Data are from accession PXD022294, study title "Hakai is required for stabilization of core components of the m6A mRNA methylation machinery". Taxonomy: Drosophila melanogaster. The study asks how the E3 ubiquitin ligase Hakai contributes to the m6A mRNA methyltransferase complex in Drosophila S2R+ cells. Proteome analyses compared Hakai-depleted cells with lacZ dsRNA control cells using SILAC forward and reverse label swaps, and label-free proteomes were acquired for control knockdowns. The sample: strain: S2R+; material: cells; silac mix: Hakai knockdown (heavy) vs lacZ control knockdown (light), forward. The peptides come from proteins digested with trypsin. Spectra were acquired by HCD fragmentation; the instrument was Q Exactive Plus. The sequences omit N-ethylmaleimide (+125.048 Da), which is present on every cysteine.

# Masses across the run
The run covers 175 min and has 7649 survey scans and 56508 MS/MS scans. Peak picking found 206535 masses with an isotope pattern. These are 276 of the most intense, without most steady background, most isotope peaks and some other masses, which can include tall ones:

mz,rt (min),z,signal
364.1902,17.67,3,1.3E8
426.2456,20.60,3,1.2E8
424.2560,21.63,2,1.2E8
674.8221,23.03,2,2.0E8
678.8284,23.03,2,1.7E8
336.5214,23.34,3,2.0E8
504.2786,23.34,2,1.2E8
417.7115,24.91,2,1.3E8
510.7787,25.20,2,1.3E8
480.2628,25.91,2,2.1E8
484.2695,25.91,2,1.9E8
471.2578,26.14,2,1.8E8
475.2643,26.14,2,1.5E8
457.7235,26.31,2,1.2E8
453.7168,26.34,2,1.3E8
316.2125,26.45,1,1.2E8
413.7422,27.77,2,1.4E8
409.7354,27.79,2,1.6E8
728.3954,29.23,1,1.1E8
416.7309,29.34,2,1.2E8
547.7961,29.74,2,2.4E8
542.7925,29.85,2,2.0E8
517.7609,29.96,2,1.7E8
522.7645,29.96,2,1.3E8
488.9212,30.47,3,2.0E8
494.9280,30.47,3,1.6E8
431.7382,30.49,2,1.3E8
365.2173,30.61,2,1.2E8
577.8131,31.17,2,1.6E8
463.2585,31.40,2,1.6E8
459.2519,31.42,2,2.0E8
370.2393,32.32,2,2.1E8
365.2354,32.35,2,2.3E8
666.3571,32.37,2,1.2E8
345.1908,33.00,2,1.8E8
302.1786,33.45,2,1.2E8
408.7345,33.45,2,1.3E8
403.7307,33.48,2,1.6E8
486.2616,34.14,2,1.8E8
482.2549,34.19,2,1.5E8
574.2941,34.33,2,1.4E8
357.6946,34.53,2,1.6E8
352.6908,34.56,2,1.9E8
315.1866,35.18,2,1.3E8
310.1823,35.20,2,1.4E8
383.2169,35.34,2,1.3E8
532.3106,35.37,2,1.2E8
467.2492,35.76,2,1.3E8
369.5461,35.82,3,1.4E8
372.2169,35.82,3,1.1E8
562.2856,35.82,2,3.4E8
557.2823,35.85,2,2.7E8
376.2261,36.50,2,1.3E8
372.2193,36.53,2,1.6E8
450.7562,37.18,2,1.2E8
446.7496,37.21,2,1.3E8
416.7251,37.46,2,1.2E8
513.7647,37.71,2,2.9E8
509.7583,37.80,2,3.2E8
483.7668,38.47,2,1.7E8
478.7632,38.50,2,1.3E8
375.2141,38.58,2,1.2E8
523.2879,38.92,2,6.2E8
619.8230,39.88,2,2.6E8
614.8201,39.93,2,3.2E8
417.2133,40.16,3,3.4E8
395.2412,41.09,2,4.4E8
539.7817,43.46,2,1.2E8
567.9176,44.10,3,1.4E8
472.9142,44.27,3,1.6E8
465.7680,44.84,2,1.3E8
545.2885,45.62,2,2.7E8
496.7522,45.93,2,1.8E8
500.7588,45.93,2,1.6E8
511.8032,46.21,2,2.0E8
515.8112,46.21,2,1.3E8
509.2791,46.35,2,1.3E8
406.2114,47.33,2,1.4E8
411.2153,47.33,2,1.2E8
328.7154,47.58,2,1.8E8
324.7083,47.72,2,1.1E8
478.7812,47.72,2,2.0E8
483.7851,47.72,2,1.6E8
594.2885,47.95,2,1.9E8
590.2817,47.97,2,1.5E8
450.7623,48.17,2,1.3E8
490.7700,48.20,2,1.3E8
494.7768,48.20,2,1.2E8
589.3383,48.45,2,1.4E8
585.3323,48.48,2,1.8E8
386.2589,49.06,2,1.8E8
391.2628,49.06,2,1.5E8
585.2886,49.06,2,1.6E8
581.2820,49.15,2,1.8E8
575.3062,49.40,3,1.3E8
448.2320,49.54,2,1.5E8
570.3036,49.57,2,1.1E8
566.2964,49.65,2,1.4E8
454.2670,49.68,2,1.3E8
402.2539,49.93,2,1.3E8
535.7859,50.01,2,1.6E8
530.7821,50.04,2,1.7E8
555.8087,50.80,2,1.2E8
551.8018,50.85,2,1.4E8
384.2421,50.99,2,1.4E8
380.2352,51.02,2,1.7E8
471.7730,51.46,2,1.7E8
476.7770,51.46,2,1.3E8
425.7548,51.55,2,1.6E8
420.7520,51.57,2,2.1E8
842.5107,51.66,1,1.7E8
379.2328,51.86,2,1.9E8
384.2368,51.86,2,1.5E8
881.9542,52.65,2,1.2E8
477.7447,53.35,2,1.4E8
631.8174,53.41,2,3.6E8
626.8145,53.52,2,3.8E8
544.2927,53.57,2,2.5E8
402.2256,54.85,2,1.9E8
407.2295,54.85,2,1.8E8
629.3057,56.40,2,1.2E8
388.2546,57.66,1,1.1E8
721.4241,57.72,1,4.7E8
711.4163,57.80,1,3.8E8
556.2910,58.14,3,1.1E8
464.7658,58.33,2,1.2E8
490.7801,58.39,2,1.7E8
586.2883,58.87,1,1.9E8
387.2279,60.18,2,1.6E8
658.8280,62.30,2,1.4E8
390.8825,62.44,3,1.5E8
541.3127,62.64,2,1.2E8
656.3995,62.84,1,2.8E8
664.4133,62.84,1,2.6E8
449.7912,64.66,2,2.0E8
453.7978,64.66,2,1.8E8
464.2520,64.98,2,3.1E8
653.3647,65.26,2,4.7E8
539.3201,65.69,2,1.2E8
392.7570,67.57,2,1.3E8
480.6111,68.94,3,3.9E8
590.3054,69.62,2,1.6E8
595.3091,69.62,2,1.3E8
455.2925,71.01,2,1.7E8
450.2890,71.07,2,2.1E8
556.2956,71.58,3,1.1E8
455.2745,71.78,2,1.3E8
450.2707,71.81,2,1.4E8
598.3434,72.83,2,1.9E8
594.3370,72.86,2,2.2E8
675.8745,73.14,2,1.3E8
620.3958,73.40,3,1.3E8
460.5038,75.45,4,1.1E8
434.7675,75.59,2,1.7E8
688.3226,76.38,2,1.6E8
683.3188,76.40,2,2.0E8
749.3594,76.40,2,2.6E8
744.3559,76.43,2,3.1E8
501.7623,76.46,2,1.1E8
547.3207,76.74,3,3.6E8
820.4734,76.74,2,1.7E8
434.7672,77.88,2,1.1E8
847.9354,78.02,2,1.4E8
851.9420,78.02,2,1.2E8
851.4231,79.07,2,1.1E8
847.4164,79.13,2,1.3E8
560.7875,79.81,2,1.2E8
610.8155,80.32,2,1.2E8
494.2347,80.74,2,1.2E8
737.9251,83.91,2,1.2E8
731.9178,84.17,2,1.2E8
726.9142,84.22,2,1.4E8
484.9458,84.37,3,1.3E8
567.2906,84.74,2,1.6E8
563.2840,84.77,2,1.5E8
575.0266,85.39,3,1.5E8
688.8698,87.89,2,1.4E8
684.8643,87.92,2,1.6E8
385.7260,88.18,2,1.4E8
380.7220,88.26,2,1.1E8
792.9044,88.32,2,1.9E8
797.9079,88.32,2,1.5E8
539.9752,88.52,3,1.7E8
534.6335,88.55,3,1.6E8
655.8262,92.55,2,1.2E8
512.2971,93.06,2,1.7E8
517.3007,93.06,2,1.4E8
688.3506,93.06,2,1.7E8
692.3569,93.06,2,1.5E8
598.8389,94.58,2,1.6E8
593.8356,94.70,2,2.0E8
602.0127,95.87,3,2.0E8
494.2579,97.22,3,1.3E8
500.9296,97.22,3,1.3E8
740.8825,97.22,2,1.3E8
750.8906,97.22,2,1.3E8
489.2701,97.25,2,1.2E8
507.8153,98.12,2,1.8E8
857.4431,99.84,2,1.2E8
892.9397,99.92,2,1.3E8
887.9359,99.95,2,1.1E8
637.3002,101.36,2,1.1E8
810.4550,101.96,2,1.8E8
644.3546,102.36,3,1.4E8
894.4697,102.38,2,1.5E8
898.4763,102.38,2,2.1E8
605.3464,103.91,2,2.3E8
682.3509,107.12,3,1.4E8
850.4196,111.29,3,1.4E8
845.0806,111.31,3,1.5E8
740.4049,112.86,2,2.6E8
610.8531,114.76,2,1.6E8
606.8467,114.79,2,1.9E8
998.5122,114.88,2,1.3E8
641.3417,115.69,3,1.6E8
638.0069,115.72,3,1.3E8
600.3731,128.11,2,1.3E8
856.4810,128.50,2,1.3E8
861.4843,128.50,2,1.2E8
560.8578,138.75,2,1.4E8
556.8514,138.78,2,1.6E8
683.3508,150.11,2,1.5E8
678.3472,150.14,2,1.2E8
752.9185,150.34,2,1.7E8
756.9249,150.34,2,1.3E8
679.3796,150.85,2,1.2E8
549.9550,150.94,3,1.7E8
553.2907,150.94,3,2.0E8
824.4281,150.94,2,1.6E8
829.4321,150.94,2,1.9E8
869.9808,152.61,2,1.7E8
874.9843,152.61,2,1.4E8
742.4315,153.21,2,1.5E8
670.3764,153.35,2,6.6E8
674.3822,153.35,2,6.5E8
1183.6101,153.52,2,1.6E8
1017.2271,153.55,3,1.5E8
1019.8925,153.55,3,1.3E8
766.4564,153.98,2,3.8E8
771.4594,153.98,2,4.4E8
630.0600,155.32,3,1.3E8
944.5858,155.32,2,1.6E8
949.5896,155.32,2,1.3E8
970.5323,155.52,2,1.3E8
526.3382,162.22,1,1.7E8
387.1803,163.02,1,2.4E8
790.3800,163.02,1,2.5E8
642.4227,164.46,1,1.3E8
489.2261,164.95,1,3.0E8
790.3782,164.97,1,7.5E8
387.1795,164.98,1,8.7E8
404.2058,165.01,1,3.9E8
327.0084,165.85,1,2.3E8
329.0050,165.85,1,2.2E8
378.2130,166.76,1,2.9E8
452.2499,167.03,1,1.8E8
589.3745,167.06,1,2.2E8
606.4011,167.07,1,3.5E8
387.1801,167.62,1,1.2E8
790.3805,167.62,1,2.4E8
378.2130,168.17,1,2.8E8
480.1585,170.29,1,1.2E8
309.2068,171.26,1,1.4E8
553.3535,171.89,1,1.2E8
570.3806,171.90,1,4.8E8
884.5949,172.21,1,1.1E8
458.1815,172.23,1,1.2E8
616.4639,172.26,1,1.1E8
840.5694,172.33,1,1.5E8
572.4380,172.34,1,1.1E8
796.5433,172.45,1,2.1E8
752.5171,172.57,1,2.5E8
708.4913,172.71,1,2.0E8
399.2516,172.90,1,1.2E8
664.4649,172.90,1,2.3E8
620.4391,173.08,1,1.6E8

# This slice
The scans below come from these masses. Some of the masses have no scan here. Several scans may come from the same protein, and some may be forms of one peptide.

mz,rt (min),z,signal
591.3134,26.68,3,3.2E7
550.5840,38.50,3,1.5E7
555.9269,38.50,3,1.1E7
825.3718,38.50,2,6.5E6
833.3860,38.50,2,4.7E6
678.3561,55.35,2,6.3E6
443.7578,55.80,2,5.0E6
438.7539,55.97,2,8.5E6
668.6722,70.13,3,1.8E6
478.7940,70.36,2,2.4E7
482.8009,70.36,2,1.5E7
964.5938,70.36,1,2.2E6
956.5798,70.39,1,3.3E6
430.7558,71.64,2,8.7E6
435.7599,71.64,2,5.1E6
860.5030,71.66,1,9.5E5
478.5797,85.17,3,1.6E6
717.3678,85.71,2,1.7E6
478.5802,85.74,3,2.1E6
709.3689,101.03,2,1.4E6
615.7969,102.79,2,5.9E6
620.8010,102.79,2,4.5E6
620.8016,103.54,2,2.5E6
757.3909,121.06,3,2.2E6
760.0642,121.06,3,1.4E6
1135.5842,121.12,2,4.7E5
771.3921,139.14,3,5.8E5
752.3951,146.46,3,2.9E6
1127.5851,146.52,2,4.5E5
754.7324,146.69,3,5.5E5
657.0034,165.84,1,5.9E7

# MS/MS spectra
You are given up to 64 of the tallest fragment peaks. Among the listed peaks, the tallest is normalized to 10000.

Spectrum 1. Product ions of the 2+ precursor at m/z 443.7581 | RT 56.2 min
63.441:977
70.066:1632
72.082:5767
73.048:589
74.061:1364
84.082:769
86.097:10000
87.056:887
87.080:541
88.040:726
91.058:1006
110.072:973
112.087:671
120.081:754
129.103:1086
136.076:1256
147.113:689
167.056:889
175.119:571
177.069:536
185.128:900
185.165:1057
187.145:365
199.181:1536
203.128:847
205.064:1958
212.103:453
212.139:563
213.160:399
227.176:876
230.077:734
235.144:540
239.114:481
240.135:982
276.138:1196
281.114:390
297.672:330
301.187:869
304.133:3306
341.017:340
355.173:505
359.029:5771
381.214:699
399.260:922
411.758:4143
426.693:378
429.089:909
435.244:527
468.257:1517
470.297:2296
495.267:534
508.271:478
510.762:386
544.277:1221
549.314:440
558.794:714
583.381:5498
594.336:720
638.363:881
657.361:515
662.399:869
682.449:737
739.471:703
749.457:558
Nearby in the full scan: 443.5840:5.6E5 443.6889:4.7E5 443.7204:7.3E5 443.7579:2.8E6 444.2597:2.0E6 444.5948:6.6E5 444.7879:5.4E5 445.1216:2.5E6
Peptide call: M(ox)GVLATLR(+10)
ID confidence: confident
From: Phosphoacetylglucosamine mutase (nst, Q9VTZ4)
Assignments: y1 = 185.128, y3 = 399.260, y4 = 470.297, y5 = 583.381, y6 = 682.449, y7 = 739.471, b2 = 205.064, b3 = 304.133, b3-CH4SO = 240.135, a2 = 177.069, a3 = 276.138, precursor-CH4SO++ = 411.758, precursor-NH3++ = 435.244, int(VL-CO) = 185.165, int(VL) = 213.160, imm(V) = 72.082, imm(T) = 74.061, imm(L/I) = 86.097

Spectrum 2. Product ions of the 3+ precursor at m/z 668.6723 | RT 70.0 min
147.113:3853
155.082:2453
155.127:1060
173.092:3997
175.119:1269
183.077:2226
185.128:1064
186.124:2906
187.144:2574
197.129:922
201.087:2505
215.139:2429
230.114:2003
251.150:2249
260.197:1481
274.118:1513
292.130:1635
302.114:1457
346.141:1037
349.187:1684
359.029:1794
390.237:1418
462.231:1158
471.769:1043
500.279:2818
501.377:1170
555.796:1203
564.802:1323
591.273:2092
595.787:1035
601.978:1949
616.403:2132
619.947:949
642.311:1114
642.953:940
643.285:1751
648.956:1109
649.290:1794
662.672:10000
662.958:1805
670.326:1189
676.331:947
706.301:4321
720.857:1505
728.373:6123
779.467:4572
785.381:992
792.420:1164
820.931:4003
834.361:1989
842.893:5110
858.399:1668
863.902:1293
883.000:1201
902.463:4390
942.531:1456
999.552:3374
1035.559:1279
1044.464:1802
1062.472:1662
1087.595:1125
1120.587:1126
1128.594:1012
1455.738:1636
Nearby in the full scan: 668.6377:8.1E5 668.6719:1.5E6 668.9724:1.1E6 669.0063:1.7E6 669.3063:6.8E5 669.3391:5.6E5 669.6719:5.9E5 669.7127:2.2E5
Peptide call: EAYGKPTEEGYYDKLIK
ID confidence: confident
From: Phosphoacetylglucosamine mutase (nst, Q9VTZ4)
Assignments: y1 = 147.113, y2 = 260.197, y3++ = 187.144, y4 = 501.377, y5 = 616.403, y6 = 779.467, y6++ = 390.237, y7 = 942.531, y7++ = 471.769, y8 = 999.552, y8++ = 500.279, y9 = 1128.594, y9++ = 564.802, y12 = 1455.738, y12++ = 728.373, y13++ = 792.420, y14++ = 820.931, y15++ = 902.463, y15+++ = 601.978, b2 = 201.087, b10 = 1062.472, y9-H2O++ = 555.796, b2-H2O = 183.077, b3-H2O = 346.141, b8-H2O = 858.399, b10-H2O = 1044.464, b15-H2O++ = 863.902, a2 = 173.092, precursor-H2O+++ = 662.672, int(GK) = 186.124, int(AYG) = 292.130, int(YGK) = 349.187

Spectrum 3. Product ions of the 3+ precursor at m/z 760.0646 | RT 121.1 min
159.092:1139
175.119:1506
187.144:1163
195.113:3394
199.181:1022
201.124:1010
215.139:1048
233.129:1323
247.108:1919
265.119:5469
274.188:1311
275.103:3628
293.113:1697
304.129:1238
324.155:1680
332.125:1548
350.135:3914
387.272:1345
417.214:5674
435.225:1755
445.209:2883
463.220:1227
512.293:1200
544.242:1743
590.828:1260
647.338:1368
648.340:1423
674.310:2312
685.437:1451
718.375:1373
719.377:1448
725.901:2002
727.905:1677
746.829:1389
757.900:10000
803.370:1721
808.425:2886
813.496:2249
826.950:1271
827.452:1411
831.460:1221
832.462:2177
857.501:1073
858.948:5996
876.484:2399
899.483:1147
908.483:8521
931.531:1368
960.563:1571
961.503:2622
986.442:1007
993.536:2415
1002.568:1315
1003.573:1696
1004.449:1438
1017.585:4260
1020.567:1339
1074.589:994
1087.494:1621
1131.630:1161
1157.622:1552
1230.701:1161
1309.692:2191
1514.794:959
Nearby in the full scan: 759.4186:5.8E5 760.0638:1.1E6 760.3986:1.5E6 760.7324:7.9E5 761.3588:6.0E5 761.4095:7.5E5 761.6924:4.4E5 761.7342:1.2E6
Peptide call: EYGIVTTPM(ox)LHYFVVAANTK(+8)
ID confidence: confident
From: Phosphoacetylglucosamine mutase (nst, Q9VTZ4)
Assignments: y5 = 512.293, y8 = 857.501, y9 = 1020.567, y10 = 1157.622, y13 = 1514.794, y13++ = 757.900, y14++ = 808.425, y15++ = 858.948, y16++ = 908.483, y18++ = 993.536, b2 = 293.113, b3 = 350.135, b4 = 463.220, y13-CH4SO++ = 725.901, y15-CH4SO++ = 826.950, y16-CH4SO++ = 876.484, y16-H2O++ = 899.483, b2-H2O = 275.103, b3-H2O = 332.125, b4-H2O = 445.209, a2 = 265.119, a4 = 435.225, int(VT) = 201.124, y15-CH4SO++ iso1 = 827.452

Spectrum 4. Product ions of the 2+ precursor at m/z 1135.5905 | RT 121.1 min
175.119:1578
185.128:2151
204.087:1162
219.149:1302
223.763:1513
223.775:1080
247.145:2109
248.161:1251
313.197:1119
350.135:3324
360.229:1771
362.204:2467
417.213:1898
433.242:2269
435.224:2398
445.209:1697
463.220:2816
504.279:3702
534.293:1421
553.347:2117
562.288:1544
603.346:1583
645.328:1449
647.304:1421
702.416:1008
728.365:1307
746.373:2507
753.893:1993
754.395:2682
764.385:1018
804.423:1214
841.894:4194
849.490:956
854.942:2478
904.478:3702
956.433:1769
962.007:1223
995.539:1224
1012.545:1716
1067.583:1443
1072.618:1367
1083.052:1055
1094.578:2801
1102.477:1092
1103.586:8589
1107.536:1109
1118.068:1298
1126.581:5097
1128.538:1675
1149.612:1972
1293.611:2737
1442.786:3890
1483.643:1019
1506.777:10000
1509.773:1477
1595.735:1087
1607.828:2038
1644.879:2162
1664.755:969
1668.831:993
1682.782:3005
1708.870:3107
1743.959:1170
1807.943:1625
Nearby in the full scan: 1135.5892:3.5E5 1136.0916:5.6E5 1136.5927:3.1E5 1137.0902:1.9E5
Against scan 3, this peptide measures about 8.01 Da lighter. Shared peaks include that scan's b3 and b4. Shifted by that mass: that scan's y5 to 504.279, y8 to 849.490, y9 to 1012.545, y10 to 1149.612, y13 to 1506.777.
Peptide call: EYGIVTTPM(ox)LHYFVVAANTK
ID confidence: fairly confident
From: Phosphoacetylglucosamine mutase (nst, Q9VTZ4)
Assignments: y2 = 248.161, y3 = 362.204, y4 = 433.242, y5 = 504.279, y6 = 603.346, y7 = 702.416, y8 = 849.490, y9 = 1012.545, y10 = 1149.612, y13 = 1506.777, y13++ = 753.893, y14 = 1607.828, y14++ = 804.423, y15 = 1708.870, y15++ = 854.942, y16 = 1807.943, y16++ = 904.478, b3 = 350.135, b4 = 463.220, b5 = 562.288, b7 = 764.385, y13-CH4SO = 1442.786, y15-CH4SO = 1644.879, b4-H2O = 445.209, b6-H2O = 645.328, b7-H2O = 746.373, a4 = 435.224, a5 = 534.293, precursor-CH4SO++ = 1103.586, precursor-H2O++ = 1126.581, int(FV-CO) = 219.149, int(FV) = 247.145, y13++ iso1 = 754.395

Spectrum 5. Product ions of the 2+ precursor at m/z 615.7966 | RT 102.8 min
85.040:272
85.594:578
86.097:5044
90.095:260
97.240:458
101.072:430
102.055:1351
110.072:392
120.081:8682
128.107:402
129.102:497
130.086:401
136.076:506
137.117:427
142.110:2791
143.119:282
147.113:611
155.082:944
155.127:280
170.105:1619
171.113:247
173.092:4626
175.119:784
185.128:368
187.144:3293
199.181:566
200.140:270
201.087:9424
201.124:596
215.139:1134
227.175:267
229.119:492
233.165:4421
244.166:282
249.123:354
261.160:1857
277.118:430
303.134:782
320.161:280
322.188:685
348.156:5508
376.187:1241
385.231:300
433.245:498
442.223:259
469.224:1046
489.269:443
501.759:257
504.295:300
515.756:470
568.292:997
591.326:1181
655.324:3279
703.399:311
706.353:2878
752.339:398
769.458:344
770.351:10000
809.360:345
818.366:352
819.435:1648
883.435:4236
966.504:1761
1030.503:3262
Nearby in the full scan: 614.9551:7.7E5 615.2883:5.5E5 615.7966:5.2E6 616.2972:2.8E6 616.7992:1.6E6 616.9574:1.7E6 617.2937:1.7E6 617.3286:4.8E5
Peptide call: AEFLDSVM(ox)FR
ID confidence: confident
From: Phosphoacetylglucosamine mutase (nst, Q9VTZ4)
Assignments: y1 = 175.119, y2 = 322.188, y3 = 469.224, y4 = 568.292, y5 = 655.324, y6 = 770.351, y7 = 883.435, y7++ = 442.223, y8 = 1030.503, y8++ = 515.756, b2 = 201.087, b3 = 348.156, y4-CH4SO = 504.295, y5-CH4SO = 591.326, y6-CH4SO = 706.353, y6-H2O = 752.339, y7-CH4SO = 819.435, y8-CH4SO = 966.504, a2 = 173.092, a3 = 320.161, int(LD-CO) = 201.124, int(LD) = 229.119, int(FL-CO) = 233.165, int(EF-CO) = 249.123, int(FL) = 261.160, int(EF) = 277.118, int(FLD) = 376.187, imm(L/I) = 86.097, imm(E) = 102.055, imm(F) = 120.081

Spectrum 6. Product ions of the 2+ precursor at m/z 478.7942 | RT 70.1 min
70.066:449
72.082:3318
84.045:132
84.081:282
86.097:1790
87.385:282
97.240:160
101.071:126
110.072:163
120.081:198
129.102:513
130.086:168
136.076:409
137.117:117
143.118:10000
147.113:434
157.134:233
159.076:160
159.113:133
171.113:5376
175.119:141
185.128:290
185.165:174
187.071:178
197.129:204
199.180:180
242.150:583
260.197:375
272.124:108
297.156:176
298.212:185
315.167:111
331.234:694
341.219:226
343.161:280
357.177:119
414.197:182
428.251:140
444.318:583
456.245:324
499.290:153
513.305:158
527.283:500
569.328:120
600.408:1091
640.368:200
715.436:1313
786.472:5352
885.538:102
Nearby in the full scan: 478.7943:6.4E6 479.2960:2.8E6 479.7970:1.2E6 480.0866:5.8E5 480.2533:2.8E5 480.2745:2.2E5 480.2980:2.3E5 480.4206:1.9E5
Peptide call: AVADGVIALK
ID confidence: confident
From: Phosphoacetylglucosamine mutase (nst, Q9VTZ4)
Assignments: y1 = 147.113, y2 = 260.197, y3 = 331.234, y4 = 444.318, y6 = 600.408, y7 = 715.436, y8 = 786.472, y9 = 885.538, b2 = 171.113, b3 = 242.150, b4 = 357.177, b5 = 414.197, y1-H2O = 129.102, y1-NH3 = 130.086, a2 = 143.118, int(IA-CO) = 157.134, int(AD-CO) = 159.076, int(IA) = 185.128, int(AD) = 187.071, int(DGV) = 272.124, int(IAL) = 298.212, int(GVIA) = 341.219, int(VADG) = 343.161, imm(V) = 72.082, imm(K-NH3) = 84.081, imm(L/I) = 86.097

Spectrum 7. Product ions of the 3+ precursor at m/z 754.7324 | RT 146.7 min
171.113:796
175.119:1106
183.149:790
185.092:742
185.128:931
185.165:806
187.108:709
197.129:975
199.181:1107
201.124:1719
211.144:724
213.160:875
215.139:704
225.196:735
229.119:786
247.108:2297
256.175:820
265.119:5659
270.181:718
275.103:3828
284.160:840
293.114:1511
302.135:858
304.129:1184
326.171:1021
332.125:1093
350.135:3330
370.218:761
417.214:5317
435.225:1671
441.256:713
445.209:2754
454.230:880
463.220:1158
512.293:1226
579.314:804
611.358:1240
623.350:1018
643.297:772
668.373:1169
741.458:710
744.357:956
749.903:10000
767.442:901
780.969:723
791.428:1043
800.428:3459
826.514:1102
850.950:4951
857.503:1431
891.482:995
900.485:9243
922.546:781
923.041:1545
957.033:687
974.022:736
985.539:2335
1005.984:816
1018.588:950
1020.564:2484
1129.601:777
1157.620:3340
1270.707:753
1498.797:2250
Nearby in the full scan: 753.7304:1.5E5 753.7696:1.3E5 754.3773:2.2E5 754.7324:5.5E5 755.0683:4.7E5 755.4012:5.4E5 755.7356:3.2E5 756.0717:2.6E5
Against scan 3, the neutral mass is about 16.00 Da lighter. Shared peaks include scan 3's b2, b3, b4, y5, y8, y9 and y10. Moved by the same mass, divided by the ion's charge: scan 3's y13 to 1498.797, y13++ to 749.903, y14++ to 800.428, y15++ to 850.950, y16++ to 900.485.
Peptide call: EYGIVTTPMLHYFVVAANTK(+8)
ID confidence: confident
From: Phosphoacetylglucosamine mutase (nst, Q9VTZ4)
Assignments: y2 = 256.175, y3 = 370.218, y4 = 441.256, y5 = 512.293, y6 = 611.358, y8 = 857.503, y9 = 1020.564, y10 = 1157.620, y10++ = 579.314, y11 = 1270.707, y13 = 1498.797, y13++ = 749.903, y14++ = 800.428, y15++ = 850.950, y16++ = 900.485, y17++ = 957.033, y18++ = 985.539, b2 = 293.114, b3 = 350.135, b4 = 463.220, y14-H2O++ = 791.428, y16-H2O++ = 891.482, b2-H2O = 275.103, b3-H2O = 332.125, b4-H2O = 445.209, a2 = 265.119, a4 = 435.225, int(GI) = 171.113, int(IV-CO) = 185.165, int(VT) = 201.124, int(IV) = 213.160, int(GIV) = 270.181

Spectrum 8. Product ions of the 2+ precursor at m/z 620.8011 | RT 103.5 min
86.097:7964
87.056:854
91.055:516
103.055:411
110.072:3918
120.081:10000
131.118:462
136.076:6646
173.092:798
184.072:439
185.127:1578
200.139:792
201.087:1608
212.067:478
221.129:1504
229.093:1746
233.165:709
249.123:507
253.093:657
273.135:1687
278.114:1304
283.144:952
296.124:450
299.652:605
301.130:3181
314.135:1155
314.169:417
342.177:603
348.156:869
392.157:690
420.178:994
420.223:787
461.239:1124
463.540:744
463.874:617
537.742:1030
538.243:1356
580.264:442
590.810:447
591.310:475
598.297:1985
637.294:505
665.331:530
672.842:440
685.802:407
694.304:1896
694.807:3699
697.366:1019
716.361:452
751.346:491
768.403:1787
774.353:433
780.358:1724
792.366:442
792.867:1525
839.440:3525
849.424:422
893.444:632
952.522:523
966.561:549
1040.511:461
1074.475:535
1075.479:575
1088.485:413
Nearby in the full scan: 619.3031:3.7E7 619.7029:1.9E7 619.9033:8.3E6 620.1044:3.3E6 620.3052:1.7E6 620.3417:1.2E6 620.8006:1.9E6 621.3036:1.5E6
Relative to scan 5, the neutral mass is about 10.01 Da heavier. The peaks in common include that scan's b2 and b3. Shifted by that mass: that scan's y1 to 185.127, y5 to 665.331, y6 to 780.358, y7 to 893.444, y8 to 1040.511.
Peptide call: AEFLDSVM(ox)FR(+10)
ID confidence: leaning
From: Phosphoacetylglucosamine mutase (nst, Q9VTZ4), if the peptide is right
Assignments: y1 = 185.127, y5 = 665.331, y6 = 780.358, y7 = 893.444, y8 = 1040.511, b2 = 201.087, b3 = 348.156, b4 = 461.239, y6-CH4SO = 716.361, a2 = 173.092, imm(L/I) = 86.097, imm(F) = 120.081

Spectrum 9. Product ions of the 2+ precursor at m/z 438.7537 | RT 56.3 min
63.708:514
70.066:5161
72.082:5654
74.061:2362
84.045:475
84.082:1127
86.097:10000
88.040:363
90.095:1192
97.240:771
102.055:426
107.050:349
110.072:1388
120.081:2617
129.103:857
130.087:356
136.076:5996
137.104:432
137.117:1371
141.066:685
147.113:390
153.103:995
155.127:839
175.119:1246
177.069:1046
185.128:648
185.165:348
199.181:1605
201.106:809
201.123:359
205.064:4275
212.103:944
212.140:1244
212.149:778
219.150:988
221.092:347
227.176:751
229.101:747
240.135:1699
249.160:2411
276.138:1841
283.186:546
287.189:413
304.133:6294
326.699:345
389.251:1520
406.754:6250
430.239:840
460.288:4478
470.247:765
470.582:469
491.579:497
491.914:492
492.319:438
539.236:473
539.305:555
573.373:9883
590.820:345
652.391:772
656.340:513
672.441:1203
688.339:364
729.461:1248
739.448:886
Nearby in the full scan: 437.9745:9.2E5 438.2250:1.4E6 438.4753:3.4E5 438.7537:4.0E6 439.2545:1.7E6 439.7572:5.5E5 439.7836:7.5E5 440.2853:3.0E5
Against scan 1, this peptide measures about 10.01 Da lighter. The peaks in common include scan 1's b2 and b3. Shifted by that mass: scan 1's y1 to 175.119, y3 to 389.251, y4 to 460.288, y5 to 573.373, y6 to 672.441.
Peptide call: M(ox)GVLATLR
ID confidence: confident
From: Phosphoacetylglucosamine mutase (nst, Q9VTZ4)
Assignments: y1 = 175.119, y3 = 389.251, y4 = 460.288, y5 = 573.373, y5++ = 287.189, y6 = 672.441, y7 = 729.461, b2 = 205.064, b3 = 304.133, b2-CH4SO = 141.066, b3-CH4SO = 240.135, b5-H2O = 470.247, a2 = 177.069, a3 = 276.138, precursor-CH4SO++ = 406.754, precursor-NH3++ = 430.239, int(LA) = 185.128, imm(V) = 72.082, imm(T) = 74.061, imm(L/I) = 86.097

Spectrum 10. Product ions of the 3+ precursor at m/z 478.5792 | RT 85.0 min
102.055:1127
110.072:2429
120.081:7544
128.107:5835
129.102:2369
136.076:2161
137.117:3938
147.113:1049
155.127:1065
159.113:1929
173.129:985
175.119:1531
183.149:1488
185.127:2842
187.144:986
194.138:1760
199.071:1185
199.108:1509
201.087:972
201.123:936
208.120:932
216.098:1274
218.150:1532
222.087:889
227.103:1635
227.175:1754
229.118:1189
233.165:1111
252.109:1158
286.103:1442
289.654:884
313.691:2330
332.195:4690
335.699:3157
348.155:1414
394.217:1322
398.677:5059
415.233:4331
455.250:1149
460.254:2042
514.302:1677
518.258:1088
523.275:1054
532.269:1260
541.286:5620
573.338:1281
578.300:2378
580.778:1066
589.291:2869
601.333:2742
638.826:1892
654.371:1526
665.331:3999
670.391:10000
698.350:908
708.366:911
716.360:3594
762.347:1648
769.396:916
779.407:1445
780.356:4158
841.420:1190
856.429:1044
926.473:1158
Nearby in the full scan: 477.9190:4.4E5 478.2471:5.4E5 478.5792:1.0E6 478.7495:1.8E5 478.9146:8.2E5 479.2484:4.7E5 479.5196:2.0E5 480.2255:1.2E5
Peptide call: GK(+8)AEFLDSVM(ox)FR(+10)
ID confidence: confident
From: Phosphoacetylglucosamine mutase (nst, Q9VTZ4)
Assignments: y1 = 185.127, y2 = 332.195, y4 = 578.300, y4++ = 289.654, y5 = 665.331, y6 = 780.356, b2 = 194.138, b4 = 394.217, b5 = 541.286, b6 = 654.371, b7 = 769.396, b8 = 856.429, y3-CH4SO = 415.233, y4-CH4SO = 514.302, y5-CH4SO = 601.333, y6-CH4SO = 716.360, y6-H2O = 762.347, b5-H2O = 523.275, int(AEF) = 348.155, imm(E) = 102.055, imm(F) = 120.081

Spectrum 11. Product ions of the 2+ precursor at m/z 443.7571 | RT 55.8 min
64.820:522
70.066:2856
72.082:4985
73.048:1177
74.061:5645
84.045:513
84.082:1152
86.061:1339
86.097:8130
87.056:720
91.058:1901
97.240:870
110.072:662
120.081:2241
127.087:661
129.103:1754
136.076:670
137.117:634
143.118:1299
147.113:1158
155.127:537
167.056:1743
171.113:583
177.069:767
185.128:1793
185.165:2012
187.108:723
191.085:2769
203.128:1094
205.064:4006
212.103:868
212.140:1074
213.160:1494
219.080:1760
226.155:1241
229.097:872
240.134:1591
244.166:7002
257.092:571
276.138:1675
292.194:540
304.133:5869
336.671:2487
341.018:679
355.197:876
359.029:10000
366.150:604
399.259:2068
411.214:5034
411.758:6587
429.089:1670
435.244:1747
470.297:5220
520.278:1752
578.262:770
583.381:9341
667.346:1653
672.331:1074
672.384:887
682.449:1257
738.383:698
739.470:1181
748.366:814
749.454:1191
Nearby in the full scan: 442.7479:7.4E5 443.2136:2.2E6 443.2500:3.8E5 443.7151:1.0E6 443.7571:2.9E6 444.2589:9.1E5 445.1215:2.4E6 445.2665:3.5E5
Same precursor as scan 1 and at about the same time. Recurring here: that scan's b2, b3, y1, y3, y4, y5, y6 and y7.
Peptide call: M(ox)GVLATLR(+10)
ID confidence: confident
From: Phosphoacetylglucosamine mutase (nst, Q9VTZ4)
Assignments: y1 = 185.128, y3 = 399.259, y4 = 470.297, y5 = 583.381, y5++ = 292.194, y6 = 682.449, y7 = 739.470, b2 = 205.064, b3 = 304.133, b3-CH4SO = 240.134, a2 = 177.069, a3 = 276.138, precursor-CH4SO++ = 411.758, precursor-NH3++ = 435.244, imm(V) = 72.082, imm(T) = 74.061, imm(L/I) = 86.097

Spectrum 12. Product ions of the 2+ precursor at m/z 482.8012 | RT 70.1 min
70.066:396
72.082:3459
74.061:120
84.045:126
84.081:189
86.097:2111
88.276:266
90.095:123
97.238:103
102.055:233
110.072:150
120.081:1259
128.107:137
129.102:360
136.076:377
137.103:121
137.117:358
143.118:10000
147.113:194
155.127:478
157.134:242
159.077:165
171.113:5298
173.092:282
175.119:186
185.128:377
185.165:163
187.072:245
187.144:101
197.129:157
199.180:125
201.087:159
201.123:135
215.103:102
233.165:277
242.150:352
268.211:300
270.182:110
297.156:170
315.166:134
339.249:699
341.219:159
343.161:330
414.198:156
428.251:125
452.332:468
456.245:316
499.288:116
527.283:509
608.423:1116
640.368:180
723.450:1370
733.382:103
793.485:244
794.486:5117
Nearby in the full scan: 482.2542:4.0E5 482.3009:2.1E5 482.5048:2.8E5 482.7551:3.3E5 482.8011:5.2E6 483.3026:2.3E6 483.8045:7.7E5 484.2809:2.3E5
Against scan 6, this peptide measures about 8.01 Da heavier. Shared peaks include that scan's b2, b3 and b5. Moved by the same mass: that scan's y1 to 155.127, y2 to 268.211, y3 to 339.249, y4 to 452.332, y6 to 608.423.
Peptide call: AVADGVIALK(+8)
ID confidence: confident
From: Phosphoacetylglucosamine mutase (nst, Q9VTZ4)
Assignments: y1 = 155.127, y2 = 268.211, y3 = 339.249, y4 = 452.332, y6 = 608.423, y7 = 723.450, y8 = 794.486, b2 = 171.113, b3 = 242.150, b5 = 414.198, y1-H2O = 137.117, a2 = 143.118, int(IA-CO) = 157.134, int(AD-CO) = 159.077, int(IA) = 185.128, int(AD) = 187.072, int(GVI) = 270.182, int(GVIA) = 341.219, int(VADG) = 343.161, imm(V) = 72.082, imm(L/I) = 86.097

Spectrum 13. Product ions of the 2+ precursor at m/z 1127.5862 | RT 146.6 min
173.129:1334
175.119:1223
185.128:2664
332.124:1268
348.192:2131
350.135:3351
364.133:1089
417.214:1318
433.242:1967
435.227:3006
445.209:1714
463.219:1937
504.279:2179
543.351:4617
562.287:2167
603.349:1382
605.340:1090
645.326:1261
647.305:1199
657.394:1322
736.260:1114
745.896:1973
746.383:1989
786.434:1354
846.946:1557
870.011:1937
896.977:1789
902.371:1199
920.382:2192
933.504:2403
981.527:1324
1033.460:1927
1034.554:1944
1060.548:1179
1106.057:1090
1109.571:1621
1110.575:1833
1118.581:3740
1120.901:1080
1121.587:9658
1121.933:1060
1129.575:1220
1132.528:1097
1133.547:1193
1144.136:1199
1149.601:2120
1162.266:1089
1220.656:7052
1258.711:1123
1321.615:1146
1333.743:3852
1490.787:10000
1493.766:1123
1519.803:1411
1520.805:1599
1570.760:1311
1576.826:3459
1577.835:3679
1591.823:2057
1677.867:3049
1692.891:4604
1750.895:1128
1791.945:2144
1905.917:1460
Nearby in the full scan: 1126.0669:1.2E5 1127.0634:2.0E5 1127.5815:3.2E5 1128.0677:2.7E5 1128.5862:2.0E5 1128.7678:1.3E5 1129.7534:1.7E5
Against scan 7, the neutral mass is about 8.02 Da lighter. Shared peaks include that scan's b3 and b4. Shifted by that mass: scan 7's y4 to 433.242, y5 to 504.279, y6 to 603.349, y10 to 1149.601, y13 to 1490.787.
Peptide call: EYGIVTTPMLHYFVVAANTK
ID confidence: confident
From: Phosphoacetylglucosamine mutase (nst, Q9VTZ4)
Assignments: y4 = 433.242, y5 = 504.279, y6 = 603.349, y10 = 1149.601, y13 = 1490.787, y13++ = 745.896, y14 = 1591.823, y15 = 1692.891, y15++ = 846.946, y16 = 1791.945, y18++ = 981.527, b3 = 350.135, b4 = 463.219, b5 = 562.287, b15 = 1750.895, b3-H2O = 332.124, b4-H2O = 445.209, b6-H2O = 645.326, b7-H2O = 746.383, a4 = 435.227, precursor-H2O++ = 1118.581

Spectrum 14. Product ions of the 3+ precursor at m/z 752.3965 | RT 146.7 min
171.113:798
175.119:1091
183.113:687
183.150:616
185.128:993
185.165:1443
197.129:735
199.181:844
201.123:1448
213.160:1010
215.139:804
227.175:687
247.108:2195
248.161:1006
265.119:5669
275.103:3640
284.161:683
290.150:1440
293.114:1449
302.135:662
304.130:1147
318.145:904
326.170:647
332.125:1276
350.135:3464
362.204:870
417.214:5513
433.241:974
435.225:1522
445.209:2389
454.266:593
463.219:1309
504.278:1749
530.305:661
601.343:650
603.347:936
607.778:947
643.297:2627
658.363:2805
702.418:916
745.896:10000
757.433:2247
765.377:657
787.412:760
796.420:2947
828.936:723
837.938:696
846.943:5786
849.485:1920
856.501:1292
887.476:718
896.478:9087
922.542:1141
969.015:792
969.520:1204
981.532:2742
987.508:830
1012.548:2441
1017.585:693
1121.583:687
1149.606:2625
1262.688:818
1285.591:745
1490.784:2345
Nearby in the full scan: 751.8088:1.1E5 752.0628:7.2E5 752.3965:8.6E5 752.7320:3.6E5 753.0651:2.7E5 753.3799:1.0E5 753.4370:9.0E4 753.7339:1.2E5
Peptide call: EYGIVTTPMLHYFVVAANTK at M+1
ID confidence: confident
From: Phosphoacetylglucosamine mutase (nst, Q9VTZ4)
Assignments: y2 = 248.161, y3 = 362.204, y4 = 433.241, y5 = 504.278, y6 = 603.347, y7 = 702.418, y8 = 849.485, y9 = 1012.548, y10 = 1149.606, y11 = 1262.688, y13 = 1490.784, y13++ = 745.896, y14++ = 796.420, y15++ = 846.943, y16++ = 896.478, y18++ = 981.532, b2 = 293.114, b3 = 350.135, b4 = 463.219, y14-H2O++ = 787.412, y15-H2O++ = 837.938, y16-H2O++ = 887.476, b2-H2O = 275.103, b3-H2O = 332.125, b4-H2O = 445.209, a2 = 265.119, a4 = 435.225, int(GI) = 171.113, int(VT-H2O) = 183.113, int(IV-CO) = 185.165, int(VT) = 201.123, int(IV) = 213.160

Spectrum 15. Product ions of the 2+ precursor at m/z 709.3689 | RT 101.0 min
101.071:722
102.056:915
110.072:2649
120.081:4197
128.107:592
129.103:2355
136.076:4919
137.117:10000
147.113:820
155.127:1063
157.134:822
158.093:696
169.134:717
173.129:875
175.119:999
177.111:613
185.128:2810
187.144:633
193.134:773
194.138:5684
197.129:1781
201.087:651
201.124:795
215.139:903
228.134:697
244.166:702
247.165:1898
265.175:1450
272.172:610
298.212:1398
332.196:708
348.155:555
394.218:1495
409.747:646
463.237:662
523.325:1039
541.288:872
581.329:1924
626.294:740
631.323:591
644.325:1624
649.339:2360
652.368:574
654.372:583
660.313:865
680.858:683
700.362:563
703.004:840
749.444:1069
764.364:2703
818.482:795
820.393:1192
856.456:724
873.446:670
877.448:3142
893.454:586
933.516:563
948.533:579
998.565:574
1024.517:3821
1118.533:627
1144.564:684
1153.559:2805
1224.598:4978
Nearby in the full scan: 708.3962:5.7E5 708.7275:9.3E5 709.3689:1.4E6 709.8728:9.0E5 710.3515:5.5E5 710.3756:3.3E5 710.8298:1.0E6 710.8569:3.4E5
Relative to scan 10, this peptide measures about 15.99 Da lighter. Shared peaks include that scan's b2, b4, b5, b6, y1 and y2. Shifted by that mass: that scan's y5 to 649.339, y6 to 764.364.
Peptide call: GK(+8)AEFLDSVMFR(+10)
ID confidence: confident
From: Phosphoacetylglucosamine mutase (nst, Q9VTZ4)
Assignments: y1 = 185.128, y2 = 332.196, y3 = 463.237, y5 = 649.339, y6 = 764.364, y7 = 877.448, y8 = 1024.517, y9 = 1153.559, y10 = 1224.598, y11++ = 680.858, b2 = 194.138, b3 = 265.175, b4 = 394.218, b5 = 541.288, b6 = 654.372, y5-H2O = 631.323, b2-NH3 = 177.111, b3-H2O = 247.165, precursor-H2O++ = 700.362, int(AE) = 201.087, int(AEF) = 348.155, imm(E) = 102.056, imm(F) = 120.081

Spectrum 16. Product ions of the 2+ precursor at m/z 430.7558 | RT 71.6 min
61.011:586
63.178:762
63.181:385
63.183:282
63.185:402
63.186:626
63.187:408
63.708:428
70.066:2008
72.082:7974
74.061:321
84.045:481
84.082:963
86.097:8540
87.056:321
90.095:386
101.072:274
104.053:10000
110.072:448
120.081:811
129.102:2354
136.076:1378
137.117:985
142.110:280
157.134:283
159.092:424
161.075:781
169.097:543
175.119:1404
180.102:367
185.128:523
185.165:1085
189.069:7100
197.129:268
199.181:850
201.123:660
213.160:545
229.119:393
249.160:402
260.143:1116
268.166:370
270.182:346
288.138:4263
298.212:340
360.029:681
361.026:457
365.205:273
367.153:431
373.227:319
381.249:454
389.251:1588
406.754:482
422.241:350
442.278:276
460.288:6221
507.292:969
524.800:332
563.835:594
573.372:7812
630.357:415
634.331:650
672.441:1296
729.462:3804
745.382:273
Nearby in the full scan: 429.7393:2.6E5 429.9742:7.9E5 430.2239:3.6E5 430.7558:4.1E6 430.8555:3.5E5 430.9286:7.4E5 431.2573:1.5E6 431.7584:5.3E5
Compared with scan 9, the neutral mass is about 16.00 Da lighter. Recurring here: that scan's y1, y3, y4, y5, y6 and y7. Shifted by that mass: scan 9's b2 to 189.069, b3 to 288.138.
Peptide call: MGVLATLR
ID confidence: confident
From: Phosphoacetylglucosamine mutase (nst, Q9VTZ4)
Assignments: y1 = 175.119, y3 = 389.251, y4 = 460.288, y5 = 573.372, y6 = 672.441, y7 = 729.462, b2 = 189.069, b3 = 288.138, y4-H2O = 442.278, a2 = 161.075, a3 = 260.143, precursor-NH3++ = 422.241, int(LA-CO) = 157.134, int(LA) = 185.128, int(VL-CO) = 185.165, int(VL) = 213.160, int(GVL) = 270.182, imm(V) = 72.082, imm(T) = 74.061, imm(L/I) = 86.097, imm(M) = 104.053

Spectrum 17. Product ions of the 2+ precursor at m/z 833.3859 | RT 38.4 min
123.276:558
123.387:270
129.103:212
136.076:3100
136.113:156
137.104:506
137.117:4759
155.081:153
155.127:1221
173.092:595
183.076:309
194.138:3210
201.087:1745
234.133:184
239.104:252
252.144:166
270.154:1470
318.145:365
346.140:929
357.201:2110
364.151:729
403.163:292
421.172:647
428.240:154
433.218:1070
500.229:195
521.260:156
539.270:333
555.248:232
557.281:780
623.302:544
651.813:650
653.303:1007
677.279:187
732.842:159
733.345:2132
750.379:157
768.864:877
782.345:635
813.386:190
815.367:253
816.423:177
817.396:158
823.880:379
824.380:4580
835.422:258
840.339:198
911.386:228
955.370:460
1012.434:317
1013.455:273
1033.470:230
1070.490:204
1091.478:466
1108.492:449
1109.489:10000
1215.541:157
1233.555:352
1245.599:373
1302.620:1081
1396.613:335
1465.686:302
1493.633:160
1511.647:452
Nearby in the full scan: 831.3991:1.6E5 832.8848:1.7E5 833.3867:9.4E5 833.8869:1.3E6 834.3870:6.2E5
Relative to scan 2, the neutral mass is about 338.24 Da lighter. Recurring here: scan 2's b2. Moved by the same mass, divided by the ion's charge: that scan's y13++ to 623.302 (y10++ here), y14++ to 651.813 (y11++ here), y15++ to 733.345 (y12++ here).
Peptide call: EAYGK(+8)PTEEGYYDK(+8)
ID confidence: confident
From: Phosphoacetylglucosamine mutase (nst, Q9VTZ4)
Assignments: y1 = 155.127, y2 = 270.154, y3 = 433.218, y5 = 653.303, y6 = 782.345, y7 = 911.386, y8 = 1012.434, y9 = 1109.489, y9++ = 555.248, y10 = 1245.599, y10++ = 623.302, y11 = 1302.620, y11++ = 651.813, y12 = 1465.686, y12++ = 733.345, y13++ = 768.864, b2 = 201.087, b3 = 364.151, b4 = 421.172, b5 = 557.281, b10 = 1070.490, b11 = 1233.555, b12 = 1396.613, b13 = 1511.647, y1-H2O = 137.117, y2-H2O = 252.144, y9-H2O = 1091.478, b2-H2O = 183.076, b3-H2O = 346.140, b4-H2O = 403.163, b5-H2O = 539.270, b11-H2O = 1215.541, b13-H2O = 1493.633, a2 = 173.092, precursor-H2O++ = 824.380, int(GK(+8)) = 194.138, int(YGK(+8)) = 357.201, int(AYGK(+8)) = 428.240, int(PTEEGY) = 677.279, imm(Y) = 136.076

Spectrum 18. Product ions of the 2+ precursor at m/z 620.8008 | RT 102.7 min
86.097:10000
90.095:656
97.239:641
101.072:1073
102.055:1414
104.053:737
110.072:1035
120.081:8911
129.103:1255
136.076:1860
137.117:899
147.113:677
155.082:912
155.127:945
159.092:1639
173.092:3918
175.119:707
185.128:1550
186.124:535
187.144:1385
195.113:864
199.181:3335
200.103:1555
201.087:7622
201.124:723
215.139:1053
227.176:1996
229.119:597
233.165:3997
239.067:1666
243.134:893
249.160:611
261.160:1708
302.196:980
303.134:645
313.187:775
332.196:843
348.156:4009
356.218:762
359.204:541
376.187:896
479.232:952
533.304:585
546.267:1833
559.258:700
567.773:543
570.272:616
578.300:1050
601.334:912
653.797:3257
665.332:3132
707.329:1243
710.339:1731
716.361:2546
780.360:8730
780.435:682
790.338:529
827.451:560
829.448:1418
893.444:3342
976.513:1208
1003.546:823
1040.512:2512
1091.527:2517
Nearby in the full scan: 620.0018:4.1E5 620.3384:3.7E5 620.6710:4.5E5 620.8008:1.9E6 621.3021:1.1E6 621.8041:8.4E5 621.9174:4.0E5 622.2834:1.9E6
Relative to scan 5, this peptide measures about 10.01 Da heavier. The peaks in common include that scan's b2 and b3. Moved by the same mass: that scan's y1 to 185.128, y2 to 332.196, y3 to 479.232, y4 to 578.300, y5 to 665.332.
Peptide call: AEFLDSVM(ox)FR(+10)
ID confidence: confident
From: Phosphoacetylglucosamine mutase (nst, Q9VTZ4)
Assignments: y1 = 185.128, y2 = 332.196, y3 = 479.232, y4 = 578.300, y5 = 665.332, y6 = 780.360, y7 = 893.444, y8 = 1040.512, b2 = 201.087, b3 = 348.156, y5-CH4SO = 601.334, y6-CH4SO = 716.361, y7-CH4SO = 829.448, y8-CH4SO = 976.513, a2 = 173.092, int(LD-CO) = 201.124, int(LD) = 229.119, int(FL-CO) = 233.165, int(FL) = 261.160, int(FLD) = 376.187, imm(L/I) = 86.097, imm(E) = 102.055, imm(M) = 104.053, imm(F) = 120.081

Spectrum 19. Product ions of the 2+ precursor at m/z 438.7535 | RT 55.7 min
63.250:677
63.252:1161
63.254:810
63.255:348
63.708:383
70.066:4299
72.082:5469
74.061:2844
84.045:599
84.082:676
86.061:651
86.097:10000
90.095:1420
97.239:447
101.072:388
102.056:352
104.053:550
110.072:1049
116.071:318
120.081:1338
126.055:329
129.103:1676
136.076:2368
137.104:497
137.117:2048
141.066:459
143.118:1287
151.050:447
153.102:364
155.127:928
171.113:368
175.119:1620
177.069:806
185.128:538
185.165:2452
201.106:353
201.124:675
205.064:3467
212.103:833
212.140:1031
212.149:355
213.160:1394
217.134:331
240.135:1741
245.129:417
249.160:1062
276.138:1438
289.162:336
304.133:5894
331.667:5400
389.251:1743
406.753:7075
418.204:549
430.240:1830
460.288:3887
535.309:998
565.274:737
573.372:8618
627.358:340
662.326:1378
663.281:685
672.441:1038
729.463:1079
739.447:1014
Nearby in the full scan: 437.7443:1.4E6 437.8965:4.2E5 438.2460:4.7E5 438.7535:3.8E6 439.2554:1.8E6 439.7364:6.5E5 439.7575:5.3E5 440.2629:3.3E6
Same precursor as scan 9. Recurring here: scan 9's b2, b3, y1, y3, y4, y5, y6 and y7.
Peptide call: M(ox)GVLATLR
ID confidence: confident
From: Phosphoacetylglucosamine mutase (nst, Q9VTZ4)
Assignments: y1 = 175.119, y3 = 389.251, y4 = 460.288, y5 = 573.372, y6 = 672.441, y7 = 729.463, b2 = 205.064, b3 = 304.133, b2-CH4SO = 141.066, b3-CH4SO = 240.135, a2 = 177.069, a3 = 276.138, precursor-CH4SO++ = 406.753, precursor-NH3++ = 430.240, int(LA) = 185.128, int(VL-CO) = 185.165, int(VL) = 213.160, imm(V) = 72.082, imm(T) = 74.061, imm(L/I) = 86.097, imm(M) = 104.053

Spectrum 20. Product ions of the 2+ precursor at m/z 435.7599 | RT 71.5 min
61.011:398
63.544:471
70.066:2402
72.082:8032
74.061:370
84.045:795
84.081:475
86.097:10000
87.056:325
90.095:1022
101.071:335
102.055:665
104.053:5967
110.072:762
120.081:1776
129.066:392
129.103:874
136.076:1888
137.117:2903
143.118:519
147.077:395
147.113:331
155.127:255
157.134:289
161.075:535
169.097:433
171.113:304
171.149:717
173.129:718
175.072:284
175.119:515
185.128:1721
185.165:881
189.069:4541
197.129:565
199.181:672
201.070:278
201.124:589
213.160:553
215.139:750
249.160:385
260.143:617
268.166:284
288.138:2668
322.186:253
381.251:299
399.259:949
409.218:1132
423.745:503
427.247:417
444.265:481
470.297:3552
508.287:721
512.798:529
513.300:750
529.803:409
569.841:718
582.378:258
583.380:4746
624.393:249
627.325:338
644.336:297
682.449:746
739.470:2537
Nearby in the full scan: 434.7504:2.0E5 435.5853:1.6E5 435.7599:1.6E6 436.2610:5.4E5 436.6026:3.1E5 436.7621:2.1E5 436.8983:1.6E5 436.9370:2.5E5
Relative to scan 16, the neutral mass is about 10.01 Da heavier. Recurring here: scan 16's b2 and b3. Moved by the same mass: scan 16's y1 to 185.128, y3 to 399.259, y4 to 470.297, y5 to 583.380, y6 to 682.449.
Peptide call: MGVLATLR(+10)
ID confidence: confident
From: Phosphoacetylglucosamine mutase (nst, Q9VTZ4)
Assignments: y1 = 185.128, y3 = 399.259, y4 = 470.297, y5 = 583.380, y6 = 682.449, y7 = 739.470, b2 = 189.069, b3 = 288.138, y3-H2O = 381.251, a2 = 161.075, a3 = 260.143, precursor-NH3++ = 427.247, int(VL-CO) = 185.165, int(TL-H2O) = 197.129, int(VL) = 213.160, int(TL) = 215.139, imm(V) = 72.082, imm(T) = 74.061, imm(L/I) = 86.097, imm(M) = 104.053

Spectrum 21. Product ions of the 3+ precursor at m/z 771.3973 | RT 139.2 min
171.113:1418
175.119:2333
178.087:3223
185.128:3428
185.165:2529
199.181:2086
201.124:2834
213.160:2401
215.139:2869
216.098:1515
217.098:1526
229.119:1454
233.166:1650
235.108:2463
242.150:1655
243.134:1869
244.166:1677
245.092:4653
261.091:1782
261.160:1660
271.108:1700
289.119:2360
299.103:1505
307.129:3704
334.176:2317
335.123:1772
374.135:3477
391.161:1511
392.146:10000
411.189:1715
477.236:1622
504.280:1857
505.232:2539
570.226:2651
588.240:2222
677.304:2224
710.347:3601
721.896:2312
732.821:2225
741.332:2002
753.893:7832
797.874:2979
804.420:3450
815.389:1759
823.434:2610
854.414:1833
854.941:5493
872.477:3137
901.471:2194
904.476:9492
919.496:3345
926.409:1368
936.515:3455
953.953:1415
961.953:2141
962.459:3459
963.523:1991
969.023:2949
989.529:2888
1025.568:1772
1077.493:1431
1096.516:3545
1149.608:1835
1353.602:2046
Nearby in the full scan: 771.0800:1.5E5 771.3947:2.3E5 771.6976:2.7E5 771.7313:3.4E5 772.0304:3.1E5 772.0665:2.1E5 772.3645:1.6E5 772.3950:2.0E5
Peptide call: (ac)-EYGIVTTPM(ox)LHYFVVAANTK
ID confidence: tentative
From: Phosphoacetylglucosamine mutase (nst, Q9VTZ4), if the peptide is right
Assignments: y5 = 504.280, y10 = 1149.608, y13++ = 753.893, y14++ = 804.420, y15++ = 854.941, y16++ = 904.476, y18++ = 989.529, b2 = 335.123, b3 = 392.146, b4 = 505.232, y13-CH4SO++ = 721.896, y16-CH4SO++ = 872.477, b3-H2O = 374.135, a2 = 307.129, a4 = 477.236, int(VAA) = 242.150, int(YGI) = 334.176

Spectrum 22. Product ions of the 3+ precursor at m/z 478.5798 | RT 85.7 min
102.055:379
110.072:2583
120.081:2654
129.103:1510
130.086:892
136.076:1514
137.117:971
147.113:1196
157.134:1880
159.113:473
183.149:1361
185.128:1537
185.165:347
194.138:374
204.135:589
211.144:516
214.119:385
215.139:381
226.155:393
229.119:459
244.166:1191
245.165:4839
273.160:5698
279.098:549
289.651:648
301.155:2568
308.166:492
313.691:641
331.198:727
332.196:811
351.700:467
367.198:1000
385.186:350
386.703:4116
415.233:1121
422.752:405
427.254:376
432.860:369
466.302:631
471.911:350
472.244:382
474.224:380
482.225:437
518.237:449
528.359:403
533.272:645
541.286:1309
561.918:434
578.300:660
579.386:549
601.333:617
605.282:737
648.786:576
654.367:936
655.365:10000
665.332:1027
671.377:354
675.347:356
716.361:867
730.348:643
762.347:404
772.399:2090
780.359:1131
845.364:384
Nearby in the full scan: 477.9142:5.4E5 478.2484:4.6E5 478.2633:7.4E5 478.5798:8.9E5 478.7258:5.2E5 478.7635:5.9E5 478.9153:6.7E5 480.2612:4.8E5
The same precursor as scan 10. Shared peaks include that scan's b5, b6, y1, y2, y4, y4++, y5 and y6.
Peptide call: GK(+8)AEFLDSVM(ox)FR(+10)
ID confidence: confident
From: Phosphoacetylglucosamine mutase (nst, Q9VTZ4)
Assignments: y1 = 185.128, y2 = 332.196, y4 = 578.300, y4++ = 289.651, y5 = 665.332, y6 = 780.359, b2 = 194.138, b5 = 541.286, b6 = 654.367, y3-CH4SO = 415.233, y5-CH4SO = 601.333, y6-CH4SO = 716.361, y6-H2O = 762.347, imm(E) = 102.055, imm(F) = 120.081

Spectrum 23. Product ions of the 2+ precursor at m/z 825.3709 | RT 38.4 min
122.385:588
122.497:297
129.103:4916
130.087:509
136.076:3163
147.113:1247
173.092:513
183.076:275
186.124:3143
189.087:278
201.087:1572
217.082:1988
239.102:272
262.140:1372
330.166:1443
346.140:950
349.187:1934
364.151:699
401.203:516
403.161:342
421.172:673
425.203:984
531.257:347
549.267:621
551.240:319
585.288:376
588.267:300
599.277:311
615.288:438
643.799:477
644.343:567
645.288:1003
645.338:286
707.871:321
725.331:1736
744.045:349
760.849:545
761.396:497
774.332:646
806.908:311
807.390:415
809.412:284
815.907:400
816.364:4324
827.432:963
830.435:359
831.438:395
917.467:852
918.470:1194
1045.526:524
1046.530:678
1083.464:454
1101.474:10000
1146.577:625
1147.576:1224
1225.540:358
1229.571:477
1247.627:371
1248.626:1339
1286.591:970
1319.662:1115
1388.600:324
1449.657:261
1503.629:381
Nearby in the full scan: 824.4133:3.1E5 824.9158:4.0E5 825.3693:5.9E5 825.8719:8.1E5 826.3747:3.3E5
Against scan 17, the neutral mass is about 16.03 Da lighter. Shared peaks include that scan's b2, b3 and b4. Shifted by that mass, divided by the ion's charge: scan 17's y10 to 1229.571, y10++ to 615.288, y11 to 1286.591, y11++ to 643.799, y12 to 1449.657.
Peptide call: EAYGKPTEEGYYDK
ID confidence: confident
From: Phosphoacetylglucosamine mutase (nst, Q9VTZ4)
Assignments: y1 = 147.113, y2 = 262.140, y3 = 425.203, y4 = 588.267, y5 = 645.288, y6 = 774.332, y9 = 1101.474, y9++ = 551.240, y10 = 1229.571, y10++ = 615.288, y11 = 1286.591, y11++ = 643.799, y12 = 1449.657, y12++ = 725.331, y13++ = 760.849, b2 = 201.087, b3 = 364.151, b4 = 421.172, b5 = 549.267, b11 = 1225.540, b12 = 1388.600, b13 = 1503.629, y1-H2O = 129.103, y1-NH3 = 130.087, y9-H2O = 1083.464, b2-H2O = 183.076, b3-H2O = 346.140, b4-H2O = 403.161, b5-H2O = 531.257, a2 = 173.092, precursor-H2O++ = 816.364, int(GK) = 186.124, int(YGK) = 349.187, imm(Y) = 136.076

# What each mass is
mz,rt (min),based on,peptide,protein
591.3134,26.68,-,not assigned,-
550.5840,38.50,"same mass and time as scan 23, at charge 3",EAYGKPTEEGYYDK,nst
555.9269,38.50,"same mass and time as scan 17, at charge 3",EAYGK(+8)PTEEGYYDK(+8),nst
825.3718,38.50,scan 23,EAYGKPTEEGYYDK,nst
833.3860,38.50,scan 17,EAYGK(+8)PTEEGYYDK(+8),nst
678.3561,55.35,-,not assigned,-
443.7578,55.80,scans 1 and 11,M(ox)GVLATLR(+10),nst
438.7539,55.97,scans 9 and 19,M(ox)GVLATLR,nst
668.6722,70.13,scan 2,EAYGKPTEEGYYDKLIK,nst
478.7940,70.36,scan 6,AVADGVIALK,nst
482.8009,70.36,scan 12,AVADGVIALK(+8),nst
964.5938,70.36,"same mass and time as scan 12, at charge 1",AVADGVIALK(+8),nst
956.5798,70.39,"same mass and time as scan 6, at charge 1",AVADGVIALK,nst
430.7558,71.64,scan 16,MGVLATLR,nst
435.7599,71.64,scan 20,MGVLATLR(+10),nst
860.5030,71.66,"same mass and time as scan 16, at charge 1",MGVLATLR,nst
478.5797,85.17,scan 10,GK(+8)AEFLDSVM(ox)FR(+10),nst
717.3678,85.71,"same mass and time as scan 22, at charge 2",GK(+8)AEFLDSVM(ox)FR(+10),nst
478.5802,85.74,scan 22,GK(+8)AEFLDSVM(ox)FR(+10),nst
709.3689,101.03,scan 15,GK(+8)AEFLDSVMFR(+10),nst
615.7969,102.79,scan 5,AEFLDSVM(ox)FR,nst
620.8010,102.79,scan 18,AEFLDSVM(ox)FR(+10),nst
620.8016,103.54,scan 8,AEFLDSVM(ox)FR(+10) (uncertain),"nst, if the peptide is right"
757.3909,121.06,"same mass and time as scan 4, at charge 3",EYGIVTTPM(ox)LHYFVVAANTK,nst
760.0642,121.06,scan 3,EYGIVTTPM(ox)LHYFVVAANTK(+8),nst
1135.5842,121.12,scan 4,EYGIVTTPM(ox)LHYFVVAANTK,nst
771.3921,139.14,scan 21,(ac)-EYGIVTTPM(ox)LHYFVVAANTK (only a guess),"nst, if the peptide is right"
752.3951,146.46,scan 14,EYGIVTTPMLHYFVVAANTK at M+1,nst
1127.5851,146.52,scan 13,EYGIVTTPMLHYFVVAANTK,nst
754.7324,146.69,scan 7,EYGIVTTPMLHYFVVAANTK(+8),nst
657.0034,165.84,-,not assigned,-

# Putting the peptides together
- Scans 1, 2, 3, 4, 5, 6, 7, 9, 10, 11, 12, 13, 14, 15, 16, 17, 18, 19, 20, 22 and 23: 7 peptides of Phosphoacetylglucosamine mutase (nst, Q9VTZ4). These scans cover residues 33-52, 143-152 and 157-193 of its 549 residues. Scans 8 and 21 may belong here too.